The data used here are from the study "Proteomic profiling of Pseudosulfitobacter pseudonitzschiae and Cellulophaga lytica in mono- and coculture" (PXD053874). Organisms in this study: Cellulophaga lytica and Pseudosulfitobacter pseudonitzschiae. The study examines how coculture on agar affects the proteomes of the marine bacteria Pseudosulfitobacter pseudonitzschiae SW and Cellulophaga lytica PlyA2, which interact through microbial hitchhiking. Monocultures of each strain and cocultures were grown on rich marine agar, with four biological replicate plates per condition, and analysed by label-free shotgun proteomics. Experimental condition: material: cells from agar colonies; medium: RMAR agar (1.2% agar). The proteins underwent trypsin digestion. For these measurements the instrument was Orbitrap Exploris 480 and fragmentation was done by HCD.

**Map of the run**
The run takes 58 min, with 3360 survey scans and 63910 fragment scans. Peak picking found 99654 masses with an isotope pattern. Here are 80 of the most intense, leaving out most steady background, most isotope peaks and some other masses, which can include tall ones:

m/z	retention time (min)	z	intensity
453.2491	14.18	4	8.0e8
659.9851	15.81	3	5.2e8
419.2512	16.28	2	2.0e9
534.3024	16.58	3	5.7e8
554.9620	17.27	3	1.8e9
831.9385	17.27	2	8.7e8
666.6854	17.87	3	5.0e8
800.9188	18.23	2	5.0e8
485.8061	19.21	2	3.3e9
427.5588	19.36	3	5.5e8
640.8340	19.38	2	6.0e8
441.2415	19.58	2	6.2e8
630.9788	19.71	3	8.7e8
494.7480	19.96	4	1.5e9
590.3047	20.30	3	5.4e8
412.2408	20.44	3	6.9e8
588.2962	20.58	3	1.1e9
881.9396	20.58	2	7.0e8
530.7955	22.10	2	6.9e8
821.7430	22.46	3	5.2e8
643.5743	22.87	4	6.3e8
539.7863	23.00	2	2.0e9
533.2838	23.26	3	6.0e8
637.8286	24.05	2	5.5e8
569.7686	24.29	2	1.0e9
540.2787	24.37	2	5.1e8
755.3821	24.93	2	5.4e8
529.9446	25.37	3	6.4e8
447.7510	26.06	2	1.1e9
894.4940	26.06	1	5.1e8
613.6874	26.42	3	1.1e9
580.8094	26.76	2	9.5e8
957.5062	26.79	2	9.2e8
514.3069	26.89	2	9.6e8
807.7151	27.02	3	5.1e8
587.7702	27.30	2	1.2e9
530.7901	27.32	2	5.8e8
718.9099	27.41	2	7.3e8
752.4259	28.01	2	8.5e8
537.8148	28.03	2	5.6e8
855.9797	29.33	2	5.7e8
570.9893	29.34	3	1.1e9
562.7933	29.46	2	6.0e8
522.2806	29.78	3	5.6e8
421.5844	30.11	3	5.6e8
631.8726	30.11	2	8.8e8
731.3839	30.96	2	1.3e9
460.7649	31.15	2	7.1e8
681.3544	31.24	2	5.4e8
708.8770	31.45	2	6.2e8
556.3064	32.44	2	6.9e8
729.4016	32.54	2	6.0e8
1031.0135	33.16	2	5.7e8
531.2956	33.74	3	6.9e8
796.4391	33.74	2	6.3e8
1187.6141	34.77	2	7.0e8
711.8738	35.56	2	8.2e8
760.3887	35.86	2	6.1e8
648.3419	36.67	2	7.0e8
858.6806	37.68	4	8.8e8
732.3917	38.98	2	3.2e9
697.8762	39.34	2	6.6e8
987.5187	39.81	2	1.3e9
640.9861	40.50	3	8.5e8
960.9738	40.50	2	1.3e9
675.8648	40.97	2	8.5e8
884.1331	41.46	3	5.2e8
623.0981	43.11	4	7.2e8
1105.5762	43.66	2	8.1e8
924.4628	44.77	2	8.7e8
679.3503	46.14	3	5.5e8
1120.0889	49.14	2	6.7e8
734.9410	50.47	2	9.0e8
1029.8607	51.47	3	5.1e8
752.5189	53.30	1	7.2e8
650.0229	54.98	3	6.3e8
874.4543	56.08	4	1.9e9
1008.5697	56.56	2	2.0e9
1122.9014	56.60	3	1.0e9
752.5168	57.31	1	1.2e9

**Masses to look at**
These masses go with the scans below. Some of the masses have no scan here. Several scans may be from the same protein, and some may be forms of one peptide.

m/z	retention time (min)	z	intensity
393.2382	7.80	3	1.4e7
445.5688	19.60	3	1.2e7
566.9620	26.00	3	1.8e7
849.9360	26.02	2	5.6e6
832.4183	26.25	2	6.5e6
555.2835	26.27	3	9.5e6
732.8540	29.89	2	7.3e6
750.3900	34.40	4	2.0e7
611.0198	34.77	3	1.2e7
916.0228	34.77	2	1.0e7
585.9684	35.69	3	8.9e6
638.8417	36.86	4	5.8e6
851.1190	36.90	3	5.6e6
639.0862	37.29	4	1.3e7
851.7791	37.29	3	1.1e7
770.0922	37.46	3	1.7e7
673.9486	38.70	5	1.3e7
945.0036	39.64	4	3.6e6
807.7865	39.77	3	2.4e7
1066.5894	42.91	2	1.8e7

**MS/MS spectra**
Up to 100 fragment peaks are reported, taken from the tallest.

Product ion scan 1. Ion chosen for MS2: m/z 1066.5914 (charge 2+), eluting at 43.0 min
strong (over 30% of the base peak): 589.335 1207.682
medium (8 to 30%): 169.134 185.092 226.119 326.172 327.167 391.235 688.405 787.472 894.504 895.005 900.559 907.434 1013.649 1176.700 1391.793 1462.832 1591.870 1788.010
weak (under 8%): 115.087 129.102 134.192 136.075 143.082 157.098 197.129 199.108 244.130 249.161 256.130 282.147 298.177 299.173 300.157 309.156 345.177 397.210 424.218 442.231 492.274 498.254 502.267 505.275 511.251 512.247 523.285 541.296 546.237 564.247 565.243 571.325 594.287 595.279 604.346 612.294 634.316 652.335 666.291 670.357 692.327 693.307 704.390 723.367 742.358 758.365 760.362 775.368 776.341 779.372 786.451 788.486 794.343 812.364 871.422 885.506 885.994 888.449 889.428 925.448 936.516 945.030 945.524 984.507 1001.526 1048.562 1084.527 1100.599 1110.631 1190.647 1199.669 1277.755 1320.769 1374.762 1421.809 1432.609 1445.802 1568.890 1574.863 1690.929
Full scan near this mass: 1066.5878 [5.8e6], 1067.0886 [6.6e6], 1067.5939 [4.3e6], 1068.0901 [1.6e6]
Peak identities:
589.335,y5
327.167,b4-18
688.405,y6
391.235,y3
895.005,y16^2 13C
1788.010,y16
787.472,y7
894.504,y16^2
1391.793,y12
1462.832,y13
1013.649,y9
1591.870,y14
326.172,int(PVE)
900.559,y8
1176.700,y10
226.119,b3-18
169.134,int(PV-28)
1277.755,y11
885.994,y16-17^2
197.129,int(PV)
244.130,b3
397.210,int(PVEA)
571.325,y5-18
885.506,y16-18^2
143.082,b2
945.524,y17^2 13C
282.147,int(TTP-18)
511.251,int(PVEAN)
199.108,int(TP)
652.335,b7-18
345.177,b4
723.367,b8-18
300.157,int(TTP)
523.285,b6-18
945.030,y17^2
1690.929,y15
298.177,int(TPV)
129.102,y1-18
936.516,y17-17^2
424.218,b5-18
1445.802,y13-17
136.075,immonium Y
1574.863,y14-17
541.296,b6
442.231,b5
1374.762,y12-17
115.087,a2
Suggested sequence: AATTPVEANTYLIVVPTPFK
Posterior probability: 99%
Other contenders: none close
Protein: Nucleotide sugar dehydrogenase (Celly_1356, F0RHE2)
Probably mixed in: GASGGSFFTIPPQVQVEIAAR, 2+, precursor 1066.56. Ions: y7 786.451, b9 812.364, b10 925.448, y10 1110.631, y11 1207.682, y12 1320.769, y13 1421.809, y14 1568.890

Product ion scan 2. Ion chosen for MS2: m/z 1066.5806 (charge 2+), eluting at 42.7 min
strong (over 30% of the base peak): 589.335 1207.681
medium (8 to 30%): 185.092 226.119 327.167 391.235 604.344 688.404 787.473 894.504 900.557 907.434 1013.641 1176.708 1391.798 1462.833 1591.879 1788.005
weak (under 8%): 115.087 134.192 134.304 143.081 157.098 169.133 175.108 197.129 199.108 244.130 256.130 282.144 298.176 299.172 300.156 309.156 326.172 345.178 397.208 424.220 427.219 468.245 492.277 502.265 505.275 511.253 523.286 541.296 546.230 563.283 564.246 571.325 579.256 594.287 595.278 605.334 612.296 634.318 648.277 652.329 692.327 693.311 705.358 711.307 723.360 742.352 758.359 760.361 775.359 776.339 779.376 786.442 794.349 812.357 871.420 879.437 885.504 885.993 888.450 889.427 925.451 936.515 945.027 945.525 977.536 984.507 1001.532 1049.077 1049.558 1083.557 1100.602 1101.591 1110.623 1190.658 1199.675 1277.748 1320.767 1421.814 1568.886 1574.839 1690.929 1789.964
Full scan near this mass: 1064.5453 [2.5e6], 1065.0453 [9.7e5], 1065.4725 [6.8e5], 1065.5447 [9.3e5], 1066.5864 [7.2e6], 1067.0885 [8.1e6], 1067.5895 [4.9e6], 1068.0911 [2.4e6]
The same precursor as scan 1 and at about the same time. The peaks in common include that scan's y11, y12, y13, y14, y15, y16, y16^2 and y17^2.
Peak identities:
589.335,y5
327.167,b4-18
688.404,y6
391.235,y3
894.504,y16^2
1788.005,y16
787.473,y7
1391.798,y12
1462.833,y13
226.119,b3-18
900.557,y8
1013.641,y9
1176.708,y10
1591.879,y14
326.172,int(PVE)
169.133,int(PV-28)
885.993,y16-17^2
397.208,int(PVEA)
1277.748,y11
571.325,y5-18
244.130,b3
197.129,int(PV)
511.253,int(PVEAN)
945.525,y17^2 13C
345.178,b4
143.081,b2
885.504,y16-18^2
282.144,int(TTP-18)
652.329,b7-18
612.296,int(PVEANT)
199.108,int(TP)
298.176,int(TPV)
300.156,int(TTP)
424.220,b5-18
936.515,y17-17^2
427.219,int(TPVE)
523.286,b6-18
1690.929,y15
492.277,y4
541.296,b6
115.087,a2
945.027,y17^2
1574.839,y14-17
Suggested sequence: AATTPVEANTYLIVVPTPFK
Posterior probability: 90%
Other contenders: none close
Protein: Nucleotide sugar dehydrogenase (Celly_1356, F0RHE2)
Probably mixed in: GASGGSFFTIPPQVQVEIAAR, 2+, precursor 1066.56. Ions: b7 564.246, b8 711.307, b9 812.357, y10 1110.623, y11 1207.681, y12 1320.767, y13 1421.814, y14 1568.886

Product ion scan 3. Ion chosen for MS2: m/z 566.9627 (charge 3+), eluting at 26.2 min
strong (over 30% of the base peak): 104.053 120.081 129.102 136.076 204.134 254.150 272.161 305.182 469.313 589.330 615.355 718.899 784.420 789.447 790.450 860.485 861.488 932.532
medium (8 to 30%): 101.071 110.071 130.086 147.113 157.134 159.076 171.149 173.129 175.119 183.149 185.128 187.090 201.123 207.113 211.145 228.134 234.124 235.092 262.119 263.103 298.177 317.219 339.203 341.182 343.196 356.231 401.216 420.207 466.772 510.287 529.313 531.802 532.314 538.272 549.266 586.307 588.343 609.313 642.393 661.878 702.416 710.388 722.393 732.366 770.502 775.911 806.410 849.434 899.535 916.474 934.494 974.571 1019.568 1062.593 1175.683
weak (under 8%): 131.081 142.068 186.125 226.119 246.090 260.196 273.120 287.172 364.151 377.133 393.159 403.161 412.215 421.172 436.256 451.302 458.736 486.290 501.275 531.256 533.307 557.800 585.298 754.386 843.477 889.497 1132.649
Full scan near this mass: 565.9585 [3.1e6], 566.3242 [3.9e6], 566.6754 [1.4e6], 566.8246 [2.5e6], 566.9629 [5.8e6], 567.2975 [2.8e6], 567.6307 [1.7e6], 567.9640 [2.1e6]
Peak identities:
129.102,y1-18
718.899,y11^2
104.053,immonium M
784.420,y12^2
136.076,immonium Y
120.081,immonium F
1062.593,y8
147.113,y1
235.092,a2
661.878,y10^2
531.802,y8^2
588.343,y9^2
775.911,y12-17^2
710.388,y11-17^2
899.535,y7
130.086,y1-17
1175.683,y9
642.393,y5
260.196,y2
393.159,int(MNF)
377.133,b3
486.290,y4
Suggested sequence: MMNFIYEKRPELK
Posterior probability: 99%
Other contenders: none close
Protein: a variant or close relative of Nucleotide sugar dehydrogenase (Celly_1356, F0RHE2)

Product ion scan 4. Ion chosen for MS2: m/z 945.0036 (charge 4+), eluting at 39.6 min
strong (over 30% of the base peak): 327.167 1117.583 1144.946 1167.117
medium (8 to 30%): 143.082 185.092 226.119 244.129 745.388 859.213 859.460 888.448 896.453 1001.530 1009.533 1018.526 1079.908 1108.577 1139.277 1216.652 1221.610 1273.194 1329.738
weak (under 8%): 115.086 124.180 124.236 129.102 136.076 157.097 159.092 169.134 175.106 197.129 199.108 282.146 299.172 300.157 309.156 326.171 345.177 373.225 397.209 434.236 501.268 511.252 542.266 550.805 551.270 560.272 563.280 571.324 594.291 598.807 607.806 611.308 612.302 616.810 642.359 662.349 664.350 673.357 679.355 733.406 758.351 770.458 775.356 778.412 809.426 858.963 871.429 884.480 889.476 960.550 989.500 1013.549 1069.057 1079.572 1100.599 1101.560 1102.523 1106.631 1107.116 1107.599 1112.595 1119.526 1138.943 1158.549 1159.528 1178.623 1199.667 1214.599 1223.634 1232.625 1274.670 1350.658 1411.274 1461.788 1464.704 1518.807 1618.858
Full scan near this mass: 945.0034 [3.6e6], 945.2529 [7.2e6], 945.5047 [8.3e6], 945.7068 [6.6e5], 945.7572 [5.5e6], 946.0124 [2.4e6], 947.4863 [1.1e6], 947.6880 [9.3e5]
Compared with scan 1, this peptide measures about 1644.82 Da heavier. Recurring here: that scan's b2, b3 and b4.
Peak identities:
1117.583,y20^2
327.167,b4-18
1144.946,y31^3
1167.117,y21^2
1216.652,y22^2
1273.194,y23^2
1018.526,y18^2
1221.610,y11
1329.738,y24^2
226.119,b3-18
745.388,y20^3
896.453,y8
1108.577,y20-18^2
1009.533,y9
1079.908,y29^3 13C
244.129,b3
143.082,b2
326.171,int(PVE)
563.280,y5
169.134,int(PV-28)
136.076,immonium Y
345.177,b4
1411.274,y25^2
199.108,int(TP)
197.129,int(PV)
397.209,int(PVEA)
778.412,y21^3
662.349,y6
1214.599,b12-18
1464.704,y13
1461.788,y26^2
1069.057,y19^2
1232.625,b12
679.355,y18^3
1102.523,b11-17
115.086,a2
612.302,int(PVEANT)
434.236,y4
809.426,y7
1518.807,y27^2
511.252,int(PVEAN)
1079.572,y29^3
282.146,y5^2
1119.526,b11
1178.623,y32^3
1112.595,y30^3
611.308,y11^2
373.225,int(PFK)
560.272,int(PDISF)
571.324,int(PTPFK)
1350.658,y12
300.157,int(TTP)
1618.858,y29^2
642.359,int(PTPFKA)
Suggested sequence: AATTPVEANTYLIVVPTPFKAKNEPDISFVESATR
Posterior probability: 99%
Other contenders: none close
Protein: Nucleotide sugar dehydrogenase (Celly_1356, F0RHE2)

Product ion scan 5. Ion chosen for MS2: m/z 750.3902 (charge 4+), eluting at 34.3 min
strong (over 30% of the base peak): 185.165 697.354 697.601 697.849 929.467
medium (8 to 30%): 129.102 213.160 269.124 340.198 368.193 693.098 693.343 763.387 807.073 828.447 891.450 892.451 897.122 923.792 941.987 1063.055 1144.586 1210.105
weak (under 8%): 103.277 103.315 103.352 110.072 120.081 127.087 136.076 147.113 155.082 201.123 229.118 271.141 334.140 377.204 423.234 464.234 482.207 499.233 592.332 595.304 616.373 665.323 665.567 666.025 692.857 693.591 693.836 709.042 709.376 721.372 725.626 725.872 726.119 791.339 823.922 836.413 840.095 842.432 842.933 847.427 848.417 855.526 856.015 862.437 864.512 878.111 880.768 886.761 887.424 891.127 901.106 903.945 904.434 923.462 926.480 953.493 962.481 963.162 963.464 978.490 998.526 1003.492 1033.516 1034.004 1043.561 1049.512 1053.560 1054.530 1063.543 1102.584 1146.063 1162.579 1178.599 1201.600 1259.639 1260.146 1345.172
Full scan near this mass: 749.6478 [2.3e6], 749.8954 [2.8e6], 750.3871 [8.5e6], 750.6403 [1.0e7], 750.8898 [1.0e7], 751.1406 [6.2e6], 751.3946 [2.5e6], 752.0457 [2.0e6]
Peak identities:
697.601,y25^4 13C
697.849,y25^4 13C2
697.354,y25^4
929.467,y25^3
185.165,a2
892.451,y16^2
213.160,b2
807.073,y21^3
1210.105,y21^2
1144.586,y20^2
897.122,y24^3
269.124,int(PGN)
368.193,int(PGNV)
941.987,y17^2
129.102,y1-18
763.387,y20^3
1063.055,y19^2
823.922,y15^2
878.111,y23^3
998.526,y18^2
725.872,y26^4 13C
840.095,y22^3
147.113,y1
595.304,y16^3
721.372,y6
499.233,int(PGNVM)
709.376,y13^2
464.234,y4
1260.146,y22^2 13C
1049.512,y10
136.076,immonium Y
1201.600,y21-17^2
1003.492,b9
725.626,y26^4
592.332,y5
726.119,y26^4 13C2
836.413,y7
1054.530,y19-17^2
709.042,y19^3
110.072,immonium H
666.025,y18^3
1345.172,y24^2
377.204,y3
1259.639,y22^2
271.141,int(GNV)
Suggested sequence: VLPGNVMYELVHNDRVIGGVDEKSTEK
Posterior probability: 99%
Other contenders: none close
Protein: Nucleotide sugar dehydrogenase (Celly_1356, F0RHE2)

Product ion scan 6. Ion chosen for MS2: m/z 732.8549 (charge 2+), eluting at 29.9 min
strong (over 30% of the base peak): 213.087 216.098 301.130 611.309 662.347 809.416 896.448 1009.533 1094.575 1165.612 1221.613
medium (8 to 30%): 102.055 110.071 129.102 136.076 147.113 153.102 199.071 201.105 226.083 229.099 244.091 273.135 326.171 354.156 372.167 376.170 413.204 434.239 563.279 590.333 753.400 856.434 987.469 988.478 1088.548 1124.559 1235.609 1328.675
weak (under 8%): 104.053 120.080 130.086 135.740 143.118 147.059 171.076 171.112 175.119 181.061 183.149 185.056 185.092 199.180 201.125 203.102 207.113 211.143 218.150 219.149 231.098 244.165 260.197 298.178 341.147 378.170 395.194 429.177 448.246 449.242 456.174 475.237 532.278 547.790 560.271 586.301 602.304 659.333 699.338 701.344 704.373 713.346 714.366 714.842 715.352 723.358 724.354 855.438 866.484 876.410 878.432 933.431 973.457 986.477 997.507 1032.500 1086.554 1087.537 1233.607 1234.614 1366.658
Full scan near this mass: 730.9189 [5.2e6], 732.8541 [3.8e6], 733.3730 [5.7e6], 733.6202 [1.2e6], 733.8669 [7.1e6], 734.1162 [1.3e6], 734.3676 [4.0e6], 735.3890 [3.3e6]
Against scan 4, this peptide measures about 2312.29 Da lighter. The peaks in common include scan 4's y4, y5, y6, y7, y8, y9, y11 and y11^2.
Peak identities:
1221.613,y11
896.448,y8
611.309,y11^2
213.087,int(PD)
809.416,y7
1009.533,y9
216.098,a2
662.347,y6
1124.559,y10
434.239,y4
563.279,y5
326.171,int(PDI)
244.091,b2
226.083,b2-18
102.055,immonium E
413.204,int(PDIS)
602.304,y11-18^2
120.080,immonium F
175.119,y1
560.271,int(PDISF)
185.092,int(PD-28)
341.147,b3
878.432,y8-18
201.125,int(IS)
456.174,b4
Suggested sequence: NEPDISFVESATR
Posterior probability: 99%
Other contenders: none close
Protein: Nucleotide sugar dehydrogenase (Celly_1356, F0RHE2)

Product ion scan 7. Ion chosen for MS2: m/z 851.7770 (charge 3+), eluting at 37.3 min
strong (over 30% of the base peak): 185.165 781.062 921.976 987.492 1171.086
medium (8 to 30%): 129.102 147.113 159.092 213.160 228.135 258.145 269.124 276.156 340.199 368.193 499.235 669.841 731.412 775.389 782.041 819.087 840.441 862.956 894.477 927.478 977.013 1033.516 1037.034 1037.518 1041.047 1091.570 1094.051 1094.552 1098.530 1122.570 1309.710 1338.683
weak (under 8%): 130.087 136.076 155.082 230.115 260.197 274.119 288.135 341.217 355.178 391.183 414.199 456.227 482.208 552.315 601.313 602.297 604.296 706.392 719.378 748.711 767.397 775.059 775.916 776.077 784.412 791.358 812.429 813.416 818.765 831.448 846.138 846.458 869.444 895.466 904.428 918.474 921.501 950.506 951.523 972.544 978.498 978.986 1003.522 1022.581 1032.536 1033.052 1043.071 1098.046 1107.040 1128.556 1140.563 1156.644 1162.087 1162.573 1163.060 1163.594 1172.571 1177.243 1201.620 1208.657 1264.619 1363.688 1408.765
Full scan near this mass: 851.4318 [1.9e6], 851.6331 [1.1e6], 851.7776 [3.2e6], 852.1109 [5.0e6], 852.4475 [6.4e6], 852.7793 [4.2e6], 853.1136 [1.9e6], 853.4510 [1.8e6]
Against scan 5, this peptide measures about 445.22 Da lighter. Shared peaks include that scan's b2 and y1. Moved by the same mass, divided by the ion's charge: that scan's y6 to 276.156 (y2 here), y7 to 391.183 (y3 here), y10 to 604.296 (y6 here), y15^2 to 601.313 (y11^2 here), y16^2 to 669.841 (y12^2 here).
Peak identities:
781.062,y21^3
1171.086,y21^2
987.492,y17^2
185.165,a2
921.976,y16^2
269.124,int(PGN)
368.193,int(PGNV)
1122.570,y20^2
276.156,y2
213.160,b2
840.441,y15^2
129.102,y1-18
1094.552,y19^2 13C
1037.034,y18^2
147.113,y1
258.145,y2-18
1338.683,y12
669.841,y12^2
499.235,int(PGNVM)
228.135,int(IGG)
1094.051,y19^2
1032.536,b19^2
1162.573,y21-17^2
775.916,y14^2
604.296,y6
767.397,y14-17^2
978.986,y17-17^2
719.378,y13^2
1201.620,y11
1162.087,y21-18^2
972.544,y9
748.711,y20^3
136.076,immonium Y
391.183,y3
601.313,y11^2
130.087,y1-17
978.498,y17-18^2
869.444,b15^2
Suggested sequence: VLPGNVMYELVHNDRVIGGVDEK
Posterior probability: 99%
Other contenders: none close
Protein: Nucleotide sugar dehydrogenase (Celly_1356, F0RHE2)

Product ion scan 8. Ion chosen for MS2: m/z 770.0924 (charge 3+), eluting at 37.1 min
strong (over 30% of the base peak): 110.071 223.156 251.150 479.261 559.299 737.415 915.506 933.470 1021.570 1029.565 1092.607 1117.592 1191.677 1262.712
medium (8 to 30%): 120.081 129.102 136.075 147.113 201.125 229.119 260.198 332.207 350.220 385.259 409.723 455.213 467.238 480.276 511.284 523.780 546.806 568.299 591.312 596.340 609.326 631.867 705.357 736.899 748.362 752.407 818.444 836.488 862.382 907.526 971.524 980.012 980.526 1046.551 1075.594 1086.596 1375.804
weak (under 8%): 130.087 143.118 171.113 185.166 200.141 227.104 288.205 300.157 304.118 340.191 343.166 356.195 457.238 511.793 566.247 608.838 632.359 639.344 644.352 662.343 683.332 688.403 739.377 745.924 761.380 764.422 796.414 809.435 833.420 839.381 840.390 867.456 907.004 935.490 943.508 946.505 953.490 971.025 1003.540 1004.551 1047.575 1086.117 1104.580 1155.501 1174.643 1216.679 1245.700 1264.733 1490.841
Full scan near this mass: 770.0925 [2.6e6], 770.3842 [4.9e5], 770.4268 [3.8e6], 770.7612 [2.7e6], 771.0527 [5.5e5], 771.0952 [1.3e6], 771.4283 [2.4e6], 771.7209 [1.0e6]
Peak identities:
933.470,b8
223.156,a2
251.150,b2
1092.607,y10
915.506,y17^2
1021.570,y9
1029.565,y19^2
110.071,immonium H
1117.592,b10
479.261,b4
1262.712,y12
737.415,y6
559.299,b10^2
1191.677,y11
467.238,b8^2
705.357,b6
523.780,b9^2
455.213,int(VEPE)
147.113,y1
907.526,y8
836.488,y7
609.326,y5
480.276,y4
129.102,y1-18
1046.551,b9
546.806,y10^2
229.119,int(VE)
350.220,b3
332.207,b3-18
596.340,y11^2
136.075,immonium Y
591.312,y5-18
971.524,y18-17^2
568.299,int(PELDI)
1375.804,y13
818.444,b7
409.723,b7^2
511.284,y9^2
1075.594,y10-17
201.125,int(VE-28)
260.198,y2
631.867,y12^2
736.899,b14^2
227.104,int(EP)
1004.551,y9-17
764.422,p-17^3
130.087,y1-17
1086.117,y20^2
1490.841,y14
608.838,b11^2
907.004,y17-17^2
943.508,b18^2
745.924,y14^2
688.403,y13^2
143.118,int(AV-28)
644.352,b12^2
171.113,int(AV)
1174.643,y11-17
300.157,int(DIA)
356.195,int(AVAN)
971.025,y18-18^2
1245.700,y12-17
Suggested sequence: HIVEPELDIAVANAVKEGYLK
Posterior probability: 99%
Other contenders: none close
Protein: Nucleotide sugar dehydrogenase (Celly_1356, F0RHE2)

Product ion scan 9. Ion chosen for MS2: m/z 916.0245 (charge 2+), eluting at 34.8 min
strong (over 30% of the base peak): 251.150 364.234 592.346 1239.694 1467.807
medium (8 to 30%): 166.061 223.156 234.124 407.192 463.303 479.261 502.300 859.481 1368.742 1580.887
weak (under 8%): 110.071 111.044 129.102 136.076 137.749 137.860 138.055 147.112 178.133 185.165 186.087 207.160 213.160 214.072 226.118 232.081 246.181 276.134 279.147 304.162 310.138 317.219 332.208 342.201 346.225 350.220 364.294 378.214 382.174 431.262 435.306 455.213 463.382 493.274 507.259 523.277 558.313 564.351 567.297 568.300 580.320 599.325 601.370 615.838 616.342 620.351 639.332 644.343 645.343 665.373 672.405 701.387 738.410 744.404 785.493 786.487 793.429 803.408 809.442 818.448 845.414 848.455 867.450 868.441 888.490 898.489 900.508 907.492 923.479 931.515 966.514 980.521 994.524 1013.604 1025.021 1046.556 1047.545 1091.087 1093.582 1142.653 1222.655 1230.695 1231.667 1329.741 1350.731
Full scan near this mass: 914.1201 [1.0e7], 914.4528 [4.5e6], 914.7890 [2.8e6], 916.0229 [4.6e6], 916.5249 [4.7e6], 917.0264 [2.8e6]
Peak identities:
251.150,b2
364.234,b3
1239.694,y12
592.346,b5
1467.807,y14
1368.742,y13
463.303,b4
1580.887,y15
479.261,int(HIVE)
223.156,a2
502.300,y5
859.481,y16^2
564.351,a5
601.370,y6
785.493,y8
110.071,immonium H
672.405,y7
1222.655,y12-17
129.102,y1-18
1046.556,b9
1350.731,y13-18
900.508,y9
431.262,y4
455.213,int(VEPE)
616.342,b11^2 13C
639.332,int(PELDIA)
615.838,b11^2
350.220,int(HIV)
1230.695,b11
435.306,a4
907.492,p-17^2
147.112,y1
1013.604,y10
580.320,b10^2
568.300,int(PELDI)
213.160,int(IV)
620.351,y12^2
1142.653,y11
665.373,b12^2
246.181,y2
793.429,b15^2
1329.741,b12
342.201,int(IVE)
931.515,b8
185.165,int(IV-28)
317.219,y3
186.087,int(AN)
346.225,b3-18
818.448,b7
Suggested sequence: IHIVEPELDIAVANAVK
Posterior probability: 99%
Other contenders: none close
Protein: Nucleotide sugar dehydrogenase (Celly_1356, F0RHE2)

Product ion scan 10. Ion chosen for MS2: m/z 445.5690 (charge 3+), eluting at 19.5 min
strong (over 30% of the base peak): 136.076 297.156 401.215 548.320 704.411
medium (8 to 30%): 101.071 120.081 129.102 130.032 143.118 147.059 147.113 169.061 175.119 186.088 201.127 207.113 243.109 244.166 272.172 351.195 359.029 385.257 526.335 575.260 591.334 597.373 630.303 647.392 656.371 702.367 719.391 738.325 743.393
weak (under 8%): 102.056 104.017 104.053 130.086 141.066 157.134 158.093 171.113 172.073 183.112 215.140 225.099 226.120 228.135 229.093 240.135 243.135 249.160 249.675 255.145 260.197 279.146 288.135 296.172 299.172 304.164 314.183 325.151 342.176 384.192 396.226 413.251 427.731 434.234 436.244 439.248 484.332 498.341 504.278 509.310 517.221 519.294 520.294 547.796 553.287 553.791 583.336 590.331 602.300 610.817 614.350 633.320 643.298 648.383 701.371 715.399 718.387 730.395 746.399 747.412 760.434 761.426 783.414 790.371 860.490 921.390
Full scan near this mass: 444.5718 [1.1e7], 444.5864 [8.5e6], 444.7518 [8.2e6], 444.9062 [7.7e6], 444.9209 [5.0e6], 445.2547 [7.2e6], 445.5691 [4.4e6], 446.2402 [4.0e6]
Peak identities:
401.215,y3
136.076,immonium Y
738.325,y5
575.260,y4
526.335,b5
175.119,y1
385.257,a4
597.373,b6
760.434,b7
413.251,b4
384.192,y3-17
299.172,int(NIA)
509.310,b5-17
396.226,b4-17
158.093,y1-17
498.341,a5
288.135,y4^2
102.056,immonium E
304.164,y2
Suggested sequence: GKLNIAYC[+71.0371]PER
Posterior probability: 90%
Other contenders: none close
Protein: Nucleotide sugar dehydrogenase (Celly_1356, F0RHE2)

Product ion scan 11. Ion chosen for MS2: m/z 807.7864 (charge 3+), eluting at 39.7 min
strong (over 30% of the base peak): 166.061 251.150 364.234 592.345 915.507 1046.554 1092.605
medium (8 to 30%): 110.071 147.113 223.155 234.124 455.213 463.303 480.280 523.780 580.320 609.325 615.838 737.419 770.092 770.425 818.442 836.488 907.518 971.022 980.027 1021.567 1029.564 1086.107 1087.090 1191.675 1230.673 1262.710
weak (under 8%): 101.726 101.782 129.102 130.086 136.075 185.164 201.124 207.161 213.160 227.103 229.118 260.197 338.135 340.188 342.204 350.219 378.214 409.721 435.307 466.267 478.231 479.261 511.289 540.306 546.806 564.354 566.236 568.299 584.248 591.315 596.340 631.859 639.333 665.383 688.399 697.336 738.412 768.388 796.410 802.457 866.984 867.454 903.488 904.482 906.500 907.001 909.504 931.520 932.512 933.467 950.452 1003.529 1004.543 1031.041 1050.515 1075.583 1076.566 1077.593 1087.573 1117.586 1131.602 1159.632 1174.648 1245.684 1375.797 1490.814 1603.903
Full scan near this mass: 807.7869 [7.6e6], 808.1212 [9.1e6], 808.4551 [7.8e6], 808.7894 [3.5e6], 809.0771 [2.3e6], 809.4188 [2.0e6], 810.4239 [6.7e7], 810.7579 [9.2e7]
Against scan 8, the neutral mass is about 113.08 Da heavier. Shared peaks include scan 8's y12, y12^2, y13, y13^2, y14, y17^2, y19^2 and y20^2. Shifted by that mass: scan 8's b2 to 364.234 (b3 here), b3 to 463.303 (b4 here), b4 to 592.345 (b5 here), b6 to 818.442 (b7 here), b7 to 931.520 (b8 here).
Peak identities:
251.150,b2
915.507,y17^2
364.234,b3
1092.605,y10
1046.554,b9
592.345,b5
1086.107,y20^2
1262.710,y12
1029.564,y19^2
770.425,y21^3 13C
1021.567,y9
455.213,int(VEPE)
1191.675,y11
223.155,a2
770.092,y21^3
980.027,y18^2
523.780,b9^2
737.419,y6
836.488,y7
463.303,b4
615.838,b11^2
907.518,y8
818.442,b7
1230.673,b11
480.280,y4
580.320,b10^2
110.071,immonium H
147.113,y1
971.022,y18-18^2
609.325,y5
568.299,int(PELDI)
227.103,int(EP)
1375.797,y13
546.806,y10^2
1490.814,y14
129.102,y1-18
260.197,y2
591.315,y5-18
229.118,int(VE)
639.333,int(PELDIA)
802.457,y15^2
479.261,int(HIVE)
213.160,int(IV)
1075.583,y10-17
340.188,int(PEL)
596.340,y11^2
1159.632,b10
631.859,y12^2
688.399,y13^2
1245.684,y12-17
907.001,y17-18^2 13C
511.289,y9^2
342.204,int(IVE)
931.520,b8
130.086,y1-17
564.354,a5
185.164,int(IV-28)
1004.543,y9-17
136.075,immonium Y
201.124,int(VE-28)
1174.648,y11-17
1077.593,y20-17^2
409.721,b7^2
906.500,y17-18^2
466.267,b8^2
1603.903,y15
478.231,int(KEGY)
866.984,y16^2
350.219,int(HIV)
435.307,a4
Suggested sequence: IHIVEPELDIAVANAVKEGYLK
Posterior probability: 99%
Other contenders: none close
Protein: Nucleotide sugar dehydrogenase (Celly_1356, F0RHE2)

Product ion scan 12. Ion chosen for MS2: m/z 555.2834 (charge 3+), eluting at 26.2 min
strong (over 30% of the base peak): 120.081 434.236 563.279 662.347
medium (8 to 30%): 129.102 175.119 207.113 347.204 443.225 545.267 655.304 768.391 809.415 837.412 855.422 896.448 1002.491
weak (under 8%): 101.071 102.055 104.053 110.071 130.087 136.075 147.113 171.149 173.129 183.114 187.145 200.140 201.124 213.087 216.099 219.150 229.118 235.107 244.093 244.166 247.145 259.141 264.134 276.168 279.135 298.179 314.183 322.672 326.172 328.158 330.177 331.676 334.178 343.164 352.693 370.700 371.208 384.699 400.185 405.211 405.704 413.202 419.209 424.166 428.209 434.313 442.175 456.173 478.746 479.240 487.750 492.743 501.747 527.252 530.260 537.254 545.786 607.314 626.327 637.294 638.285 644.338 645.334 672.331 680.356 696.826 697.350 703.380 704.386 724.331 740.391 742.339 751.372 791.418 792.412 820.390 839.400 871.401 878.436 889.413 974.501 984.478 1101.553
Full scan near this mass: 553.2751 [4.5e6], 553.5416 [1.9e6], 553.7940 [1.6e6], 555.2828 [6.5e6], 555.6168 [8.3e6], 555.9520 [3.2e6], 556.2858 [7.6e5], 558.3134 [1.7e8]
Compared with scan 6, this peptide measures about 199.13 Da heavier. Recurring here: that scan's y1, y4, y5, y6, y7 and y8. Moved by the same mass: scan 6's b2 to 443.225 (b4 here), b4 to 655.304 (b6 here).
Peak identities:
563.279,y5
662.347,y6
434.236,y4
120.081,immonium F
809.415,y7
655.304,b6
896.448,y8
1002.491,b9
855.422,b8
837.412,b8-18
545.267,y5-18
768.391,b7
347.204,y3
175.119,y1
443.225,b4
207.113,int(SF-28)
219.150,int(FV-28)
235.107,int(SF)
201.124,int(IS)
213.087,int(PD)
276.168,y2
229.118,int(DI)
984.478,b9-18
428.209,b8^2
419.209,b8-18^2
492.743,b9-18^2
326.172,int(PDI)
331.676,y6^2
102.055,immonium E
405.211,y7^2
740.391,a7
200.140,b2
724.331,y13-17^2
259.141,y2-17
1101.553,b10
644.338,y6-18
247.145,int(FV)
244.093,int(NE)
328.158,b6^2
878.436,y8-18
173.129,int(IS-28)
413.202,int(PDIS)
384.699,b7^2
314.183,b3
637.294,b6-18
330.177,y3-17
751.372,b7-17
974.501,a9
501.747,b9^2
216.099,int(NE-28)
456.173,int(NEPD)
183.114,b2-17
322.672,y6-18^2
638.285,b6-17
334.178,int(SFV)
Suggested sequence: AKNEPDISFVESATR
Posterior probability: 98%
Other contenders: none close
Protein: Nucleotide sugar dehydrogenase (Celly_1356, F0RHE2)

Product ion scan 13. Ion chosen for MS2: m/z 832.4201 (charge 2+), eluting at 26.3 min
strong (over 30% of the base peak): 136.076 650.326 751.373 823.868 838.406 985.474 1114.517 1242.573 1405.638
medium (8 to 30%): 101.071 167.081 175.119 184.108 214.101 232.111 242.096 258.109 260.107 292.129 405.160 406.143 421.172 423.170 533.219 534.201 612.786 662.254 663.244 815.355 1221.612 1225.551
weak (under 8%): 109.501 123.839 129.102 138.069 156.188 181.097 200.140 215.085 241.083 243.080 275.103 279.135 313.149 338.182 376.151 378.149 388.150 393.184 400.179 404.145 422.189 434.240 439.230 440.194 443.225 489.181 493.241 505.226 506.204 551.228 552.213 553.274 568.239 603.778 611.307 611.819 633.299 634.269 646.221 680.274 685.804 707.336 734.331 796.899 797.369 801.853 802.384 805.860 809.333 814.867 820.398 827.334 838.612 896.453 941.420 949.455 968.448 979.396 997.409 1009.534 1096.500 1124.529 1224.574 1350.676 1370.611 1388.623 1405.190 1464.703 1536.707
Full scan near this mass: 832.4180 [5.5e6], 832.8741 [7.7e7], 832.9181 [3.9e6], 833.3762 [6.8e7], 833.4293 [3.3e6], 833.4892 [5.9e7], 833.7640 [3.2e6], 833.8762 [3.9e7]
Same neutral mass as scan 12, in a different charge state and at about the same time. Shared peaks include that scan's b2, b4, y1, y4 and y8.
Peak identities:
985.474,b9-17
838.406,b8-17
650.326,b12-18^2
751.373,b7-17
1221.612,y11
175.119,y1
896.453,y8
1350.676,y12
1464.703,y13
443.225,b4
1009.534,y9
796.899,y14^2
434.240,y4
200.140,b2
493.241,b9-17^2
611.307,y11^2
Suggested sequence: AKNEPDISFVESATR
Posterior probability: 99%
Other contenders: none close
Protein: Nucleotide sugar dehydrogenase (Celly_1356, F0RHE2)
Probably mixed in: QMYQEFSTPNTYR, 2+, precursor 832.87. Ions: b2 260.107, y2 338.182, b3 423.170, y3 439.230, b4 551.228, y4 553.274, b5 680.274, y9 1114.517, y10 1242.573, y11 1405.638

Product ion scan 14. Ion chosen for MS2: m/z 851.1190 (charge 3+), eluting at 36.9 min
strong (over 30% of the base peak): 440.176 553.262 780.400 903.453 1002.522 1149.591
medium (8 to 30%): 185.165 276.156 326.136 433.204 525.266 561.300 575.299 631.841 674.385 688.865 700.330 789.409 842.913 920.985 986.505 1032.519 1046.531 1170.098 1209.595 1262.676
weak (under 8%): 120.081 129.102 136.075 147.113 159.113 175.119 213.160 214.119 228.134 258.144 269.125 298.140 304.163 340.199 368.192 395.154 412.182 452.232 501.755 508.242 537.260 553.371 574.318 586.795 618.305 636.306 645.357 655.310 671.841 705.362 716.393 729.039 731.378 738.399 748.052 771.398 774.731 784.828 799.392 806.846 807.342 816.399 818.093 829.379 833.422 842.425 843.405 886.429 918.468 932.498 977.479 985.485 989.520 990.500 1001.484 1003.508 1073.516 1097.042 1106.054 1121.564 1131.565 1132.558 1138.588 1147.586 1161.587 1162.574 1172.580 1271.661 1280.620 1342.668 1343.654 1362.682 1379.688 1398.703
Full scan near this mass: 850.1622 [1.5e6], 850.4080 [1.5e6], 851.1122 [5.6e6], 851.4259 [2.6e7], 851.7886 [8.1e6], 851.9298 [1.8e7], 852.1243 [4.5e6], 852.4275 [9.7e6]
Peak identities:
780.400,y21^3
1170.098,y21^2
185.165,a2
986.505,y17^2
920.985,y16^2
276.156,y2
129.102,y1-18
1121.564,y20^2
147.113,y1
258.144,y2-18
818.093,y22^3
213.160,b2
120.081,immonium F
1161.587,y21-17^2
1138.588,b21^2
618.305,y6
977.479,b9
731.378,y13^2
1362.682,y12
Suggested sequence: VLPGNVMHELVFNDRVIGGIDEK
Posterior probability: 90%
Other contenders: none close
Protein: a variant or close relative of Nucleotide sugar dehydrogenase (Celly_1356, F0RHE2)

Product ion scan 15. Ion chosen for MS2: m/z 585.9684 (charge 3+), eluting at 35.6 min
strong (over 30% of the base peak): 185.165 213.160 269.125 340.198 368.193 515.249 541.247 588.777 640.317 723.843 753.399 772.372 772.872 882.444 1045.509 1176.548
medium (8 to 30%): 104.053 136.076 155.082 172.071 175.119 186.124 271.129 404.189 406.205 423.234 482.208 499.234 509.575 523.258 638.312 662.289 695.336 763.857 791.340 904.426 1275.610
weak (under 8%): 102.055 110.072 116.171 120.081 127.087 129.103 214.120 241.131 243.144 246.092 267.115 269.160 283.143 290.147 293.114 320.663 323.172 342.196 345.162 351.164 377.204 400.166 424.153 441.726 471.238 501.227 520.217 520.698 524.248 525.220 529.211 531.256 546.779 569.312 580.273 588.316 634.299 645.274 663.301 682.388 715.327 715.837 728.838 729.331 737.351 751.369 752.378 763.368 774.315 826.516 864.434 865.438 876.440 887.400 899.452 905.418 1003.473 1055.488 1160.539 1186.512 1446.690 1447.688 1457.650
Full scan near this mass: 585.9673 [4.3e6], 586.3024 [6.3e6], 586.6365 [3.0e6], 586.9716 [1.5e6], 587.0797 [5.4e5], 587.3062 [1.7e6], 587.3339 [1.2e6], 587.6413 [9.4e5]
Compared with scan 7, the neutral mass is about 797.43 Da lighter. Shared peaks include that scan's b2. Moved by the same mass, divided by the ion's charge: scan 7's y9 to 175.119 (y1 here), y11 to 404.189 (y3 here), y12 to 541.247 (y4 here), y12^2 to 271.129 (y4^2 here), y13^2 to 320.663 (y5^2 here).
Peak identities:
185.165,a2
515.249,y13^3
541.247,y4
1045.509,y8
1176.548,y9
772.872,y13^2 13C
772.372,y13^2
269.125,int(PGN)
640.317,y5
882.444,y7
368.193,int(PGNV)
723.843,y12^2
753.399,y6
213.160,b2
588.777,y9^2
155.082,int(PG)
404.189,y3
271.129,y4^2
175.119,y1
523.258,y8^2
499.234,int(PGNVM)
136.076,immonium Y
638.312,y10^2
695.336,y11^2
172.071,int(GN)
1275.610,y10
763.857,y13-17^2
186.124,int(NV-28)
104.053,immonium M
320.663,y5^2
127.087,int(PG-28)
377.204,y6^2
102.055,immonium E
214.120,int(NV)
763.368,y13-18^2
441.726,y7^2
424.153,int(MYE)
110.072,immonium H
290.147,y2
293.114,int(YE)
1447.688,y12 13C
1446.690,y12
715.327,y12-17^2
345.162,int(NVM)
864.434,y7-18
Suggested sequence: VLPGNVMYELVHNDR
Posterior probability: 99%
Other contenders: none close
Protein: Nucleotide sugar dehydrogenase (Celly_1356, F0RHE2)

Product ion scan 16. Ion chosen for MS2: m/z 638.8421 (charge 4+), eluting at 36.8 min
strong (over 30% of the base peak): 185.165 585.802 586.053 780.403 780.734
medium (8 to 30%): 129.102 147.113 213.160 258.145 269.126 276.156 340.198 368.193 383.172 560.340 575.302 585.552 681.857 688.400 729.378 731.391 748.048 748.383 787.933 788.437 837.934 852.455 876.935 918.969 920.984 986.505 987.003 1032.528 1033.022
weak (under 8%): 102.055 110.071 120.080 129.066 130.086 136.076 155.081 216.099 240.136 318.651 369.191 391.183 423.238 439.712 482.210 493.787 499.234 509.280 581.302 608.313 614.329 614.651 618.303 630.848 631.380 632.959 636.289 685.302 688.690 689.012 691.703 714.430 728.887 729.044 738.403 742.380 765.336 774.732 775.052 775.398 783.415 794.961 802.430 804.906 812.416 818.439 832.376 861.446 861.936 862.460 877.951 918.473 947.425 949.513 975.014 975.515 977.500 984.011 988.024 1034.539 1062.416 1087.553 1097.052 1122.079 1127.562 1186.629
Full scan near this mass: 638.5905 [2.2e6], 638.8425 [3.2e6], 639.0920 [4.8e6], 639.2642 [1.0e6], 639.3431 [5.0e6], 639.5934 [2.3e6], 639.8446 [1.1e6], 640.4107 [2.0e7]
Peak identities:
780.734,y21^3 13C
185.165,a2
780.403,y21^3
585.802,y21^4 13C
586.053,y21^4 13C2
276.156,y2
585.552,y21^4
748.383,y20^3 13C
213.160,b2
258.145,y2-18
129.102,y1-18
920.984,y16^2
147.113,y1
987.003,y17^2 13C
748.048,y20^3
269.126,int(PGN)
852.455,y15^2
368.193,int(PGNV)
788.437,y14^2 13C
681.857,y12^2
787.933,y14^2
731.391,y7
986.505,y17^2
729.378,y19^3 13C
102.055,immonium E
110.071,immonium H
499.234,int(PGNVM)
391.183,y3
618.303,y6
130.086,y1-17
802.430,b22^3
120.080,immonium F
493.787,y9^2
861.446,b15^2
977.500,b9
614.329,y16^3
608.313,y11^2
729.044,y19^3
Suggested sequence: VLPGNVMHELVFNDRVIGGIDEK with an M+1 precursor
Posterior probability: 99%
Other contenders: none close
Protein: a variant or close relative of Nucleotide sugar dehydrogenase (Celly_1356, F0RHE2)

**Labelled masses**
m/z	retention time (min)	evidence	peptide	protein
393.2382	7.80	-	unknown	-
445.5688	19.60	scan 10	GKLNIAYC[+71.0371]PER	Nucleotide sugar dehydrogenase (F0RHE2)
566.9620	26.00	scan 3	MMNFIYEKRPELK	a variant or close relative of Nucleotide sugar dehydrogenase (F0RHE2)
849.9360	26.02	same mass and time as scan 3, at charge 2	MMNFIYEKRPELK	a variant or close relative of Nucleotide sugar dehydrogenase (F0RHE2)
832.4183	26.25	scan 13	AKNEPDISFVESATR	Nucleotide sugar dehydrogenase (F0RHE2)
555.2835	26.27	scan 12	AKNEPDISFVESATR	Nucleotide sugar dehydrogenase (F0RHE2)
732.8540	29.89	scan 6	NEPDISFVESATR	Nucleotide sugar dehydrogenase (F0RHE2)
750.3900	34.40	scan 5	VLPGNVMYELVHNDRVIGGVDEKSTEK	Nucleotide sugar dehydrogenase (F0RHE2)
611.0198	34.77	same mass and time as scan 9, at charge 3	IHIVEPELDIAVANAVK	Nucleotide sugar dehydrogenase (F0RHE2)
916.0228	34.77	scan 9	IHIVEPELDIAVANAVK	Nucleotide sugar dehydrogenase (F0RHE2)
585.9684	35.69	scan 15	VLPGNVMYELVHNDR	Nucleotide sugar dehydrogenase (F0RHE2)
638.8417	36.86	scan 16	VLPGNVMHELVFNDRVIGGIDEK with an M+1 precursor	a variant or close relative of Nucleotide sugar dehydrogenase (F0RHE2)
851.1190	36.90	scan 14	VLPGNVMHELVFNDRVIGGIDEK	a variant or close relative of Nucleotide sugar dehydrogenase (F0RHE2)
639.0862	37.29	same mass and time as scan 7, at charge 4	VLPGNVMYELVHNDRVIGGVDEK	Nucleotide sugar dehydrogenase (F0RHE2)
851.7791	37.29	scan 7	VLPGNVMYELVHNDRVIGGVDEK	Nucleotide sugar dehydrogenase (F0RHE2)
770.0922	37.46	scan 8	HIVEPELDIAVANAVKEGYLK	Nucleotide sugar dehydrogenase (F0RHE2)
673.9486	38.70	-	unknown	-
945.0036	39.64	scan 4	AATTPVEANTYLIVVPTPFKAKNEPDISFVESATR	Nucleotide sugar dehydrogenase (F0RHE2)
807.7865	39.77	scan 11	IHIVEPELDIAVANAVKEGYLK	Nucleotide sugar dehydrogenase (F0RHE2)
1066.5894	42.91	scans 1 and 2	AATTPVEANTYLIVVPTPFK	Nucleotide sugar dehydrogenase (F0RHE2)

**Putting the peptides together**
- Scans 1, 2, 3, 4, 5, 6, 7, 8, 9, 10, 11, 12, 13, 14, 15 and 16: 13 peptides of Nucleotide sugar dehydrogenase (Celly_1356, F0RHE2) or of its close relatives.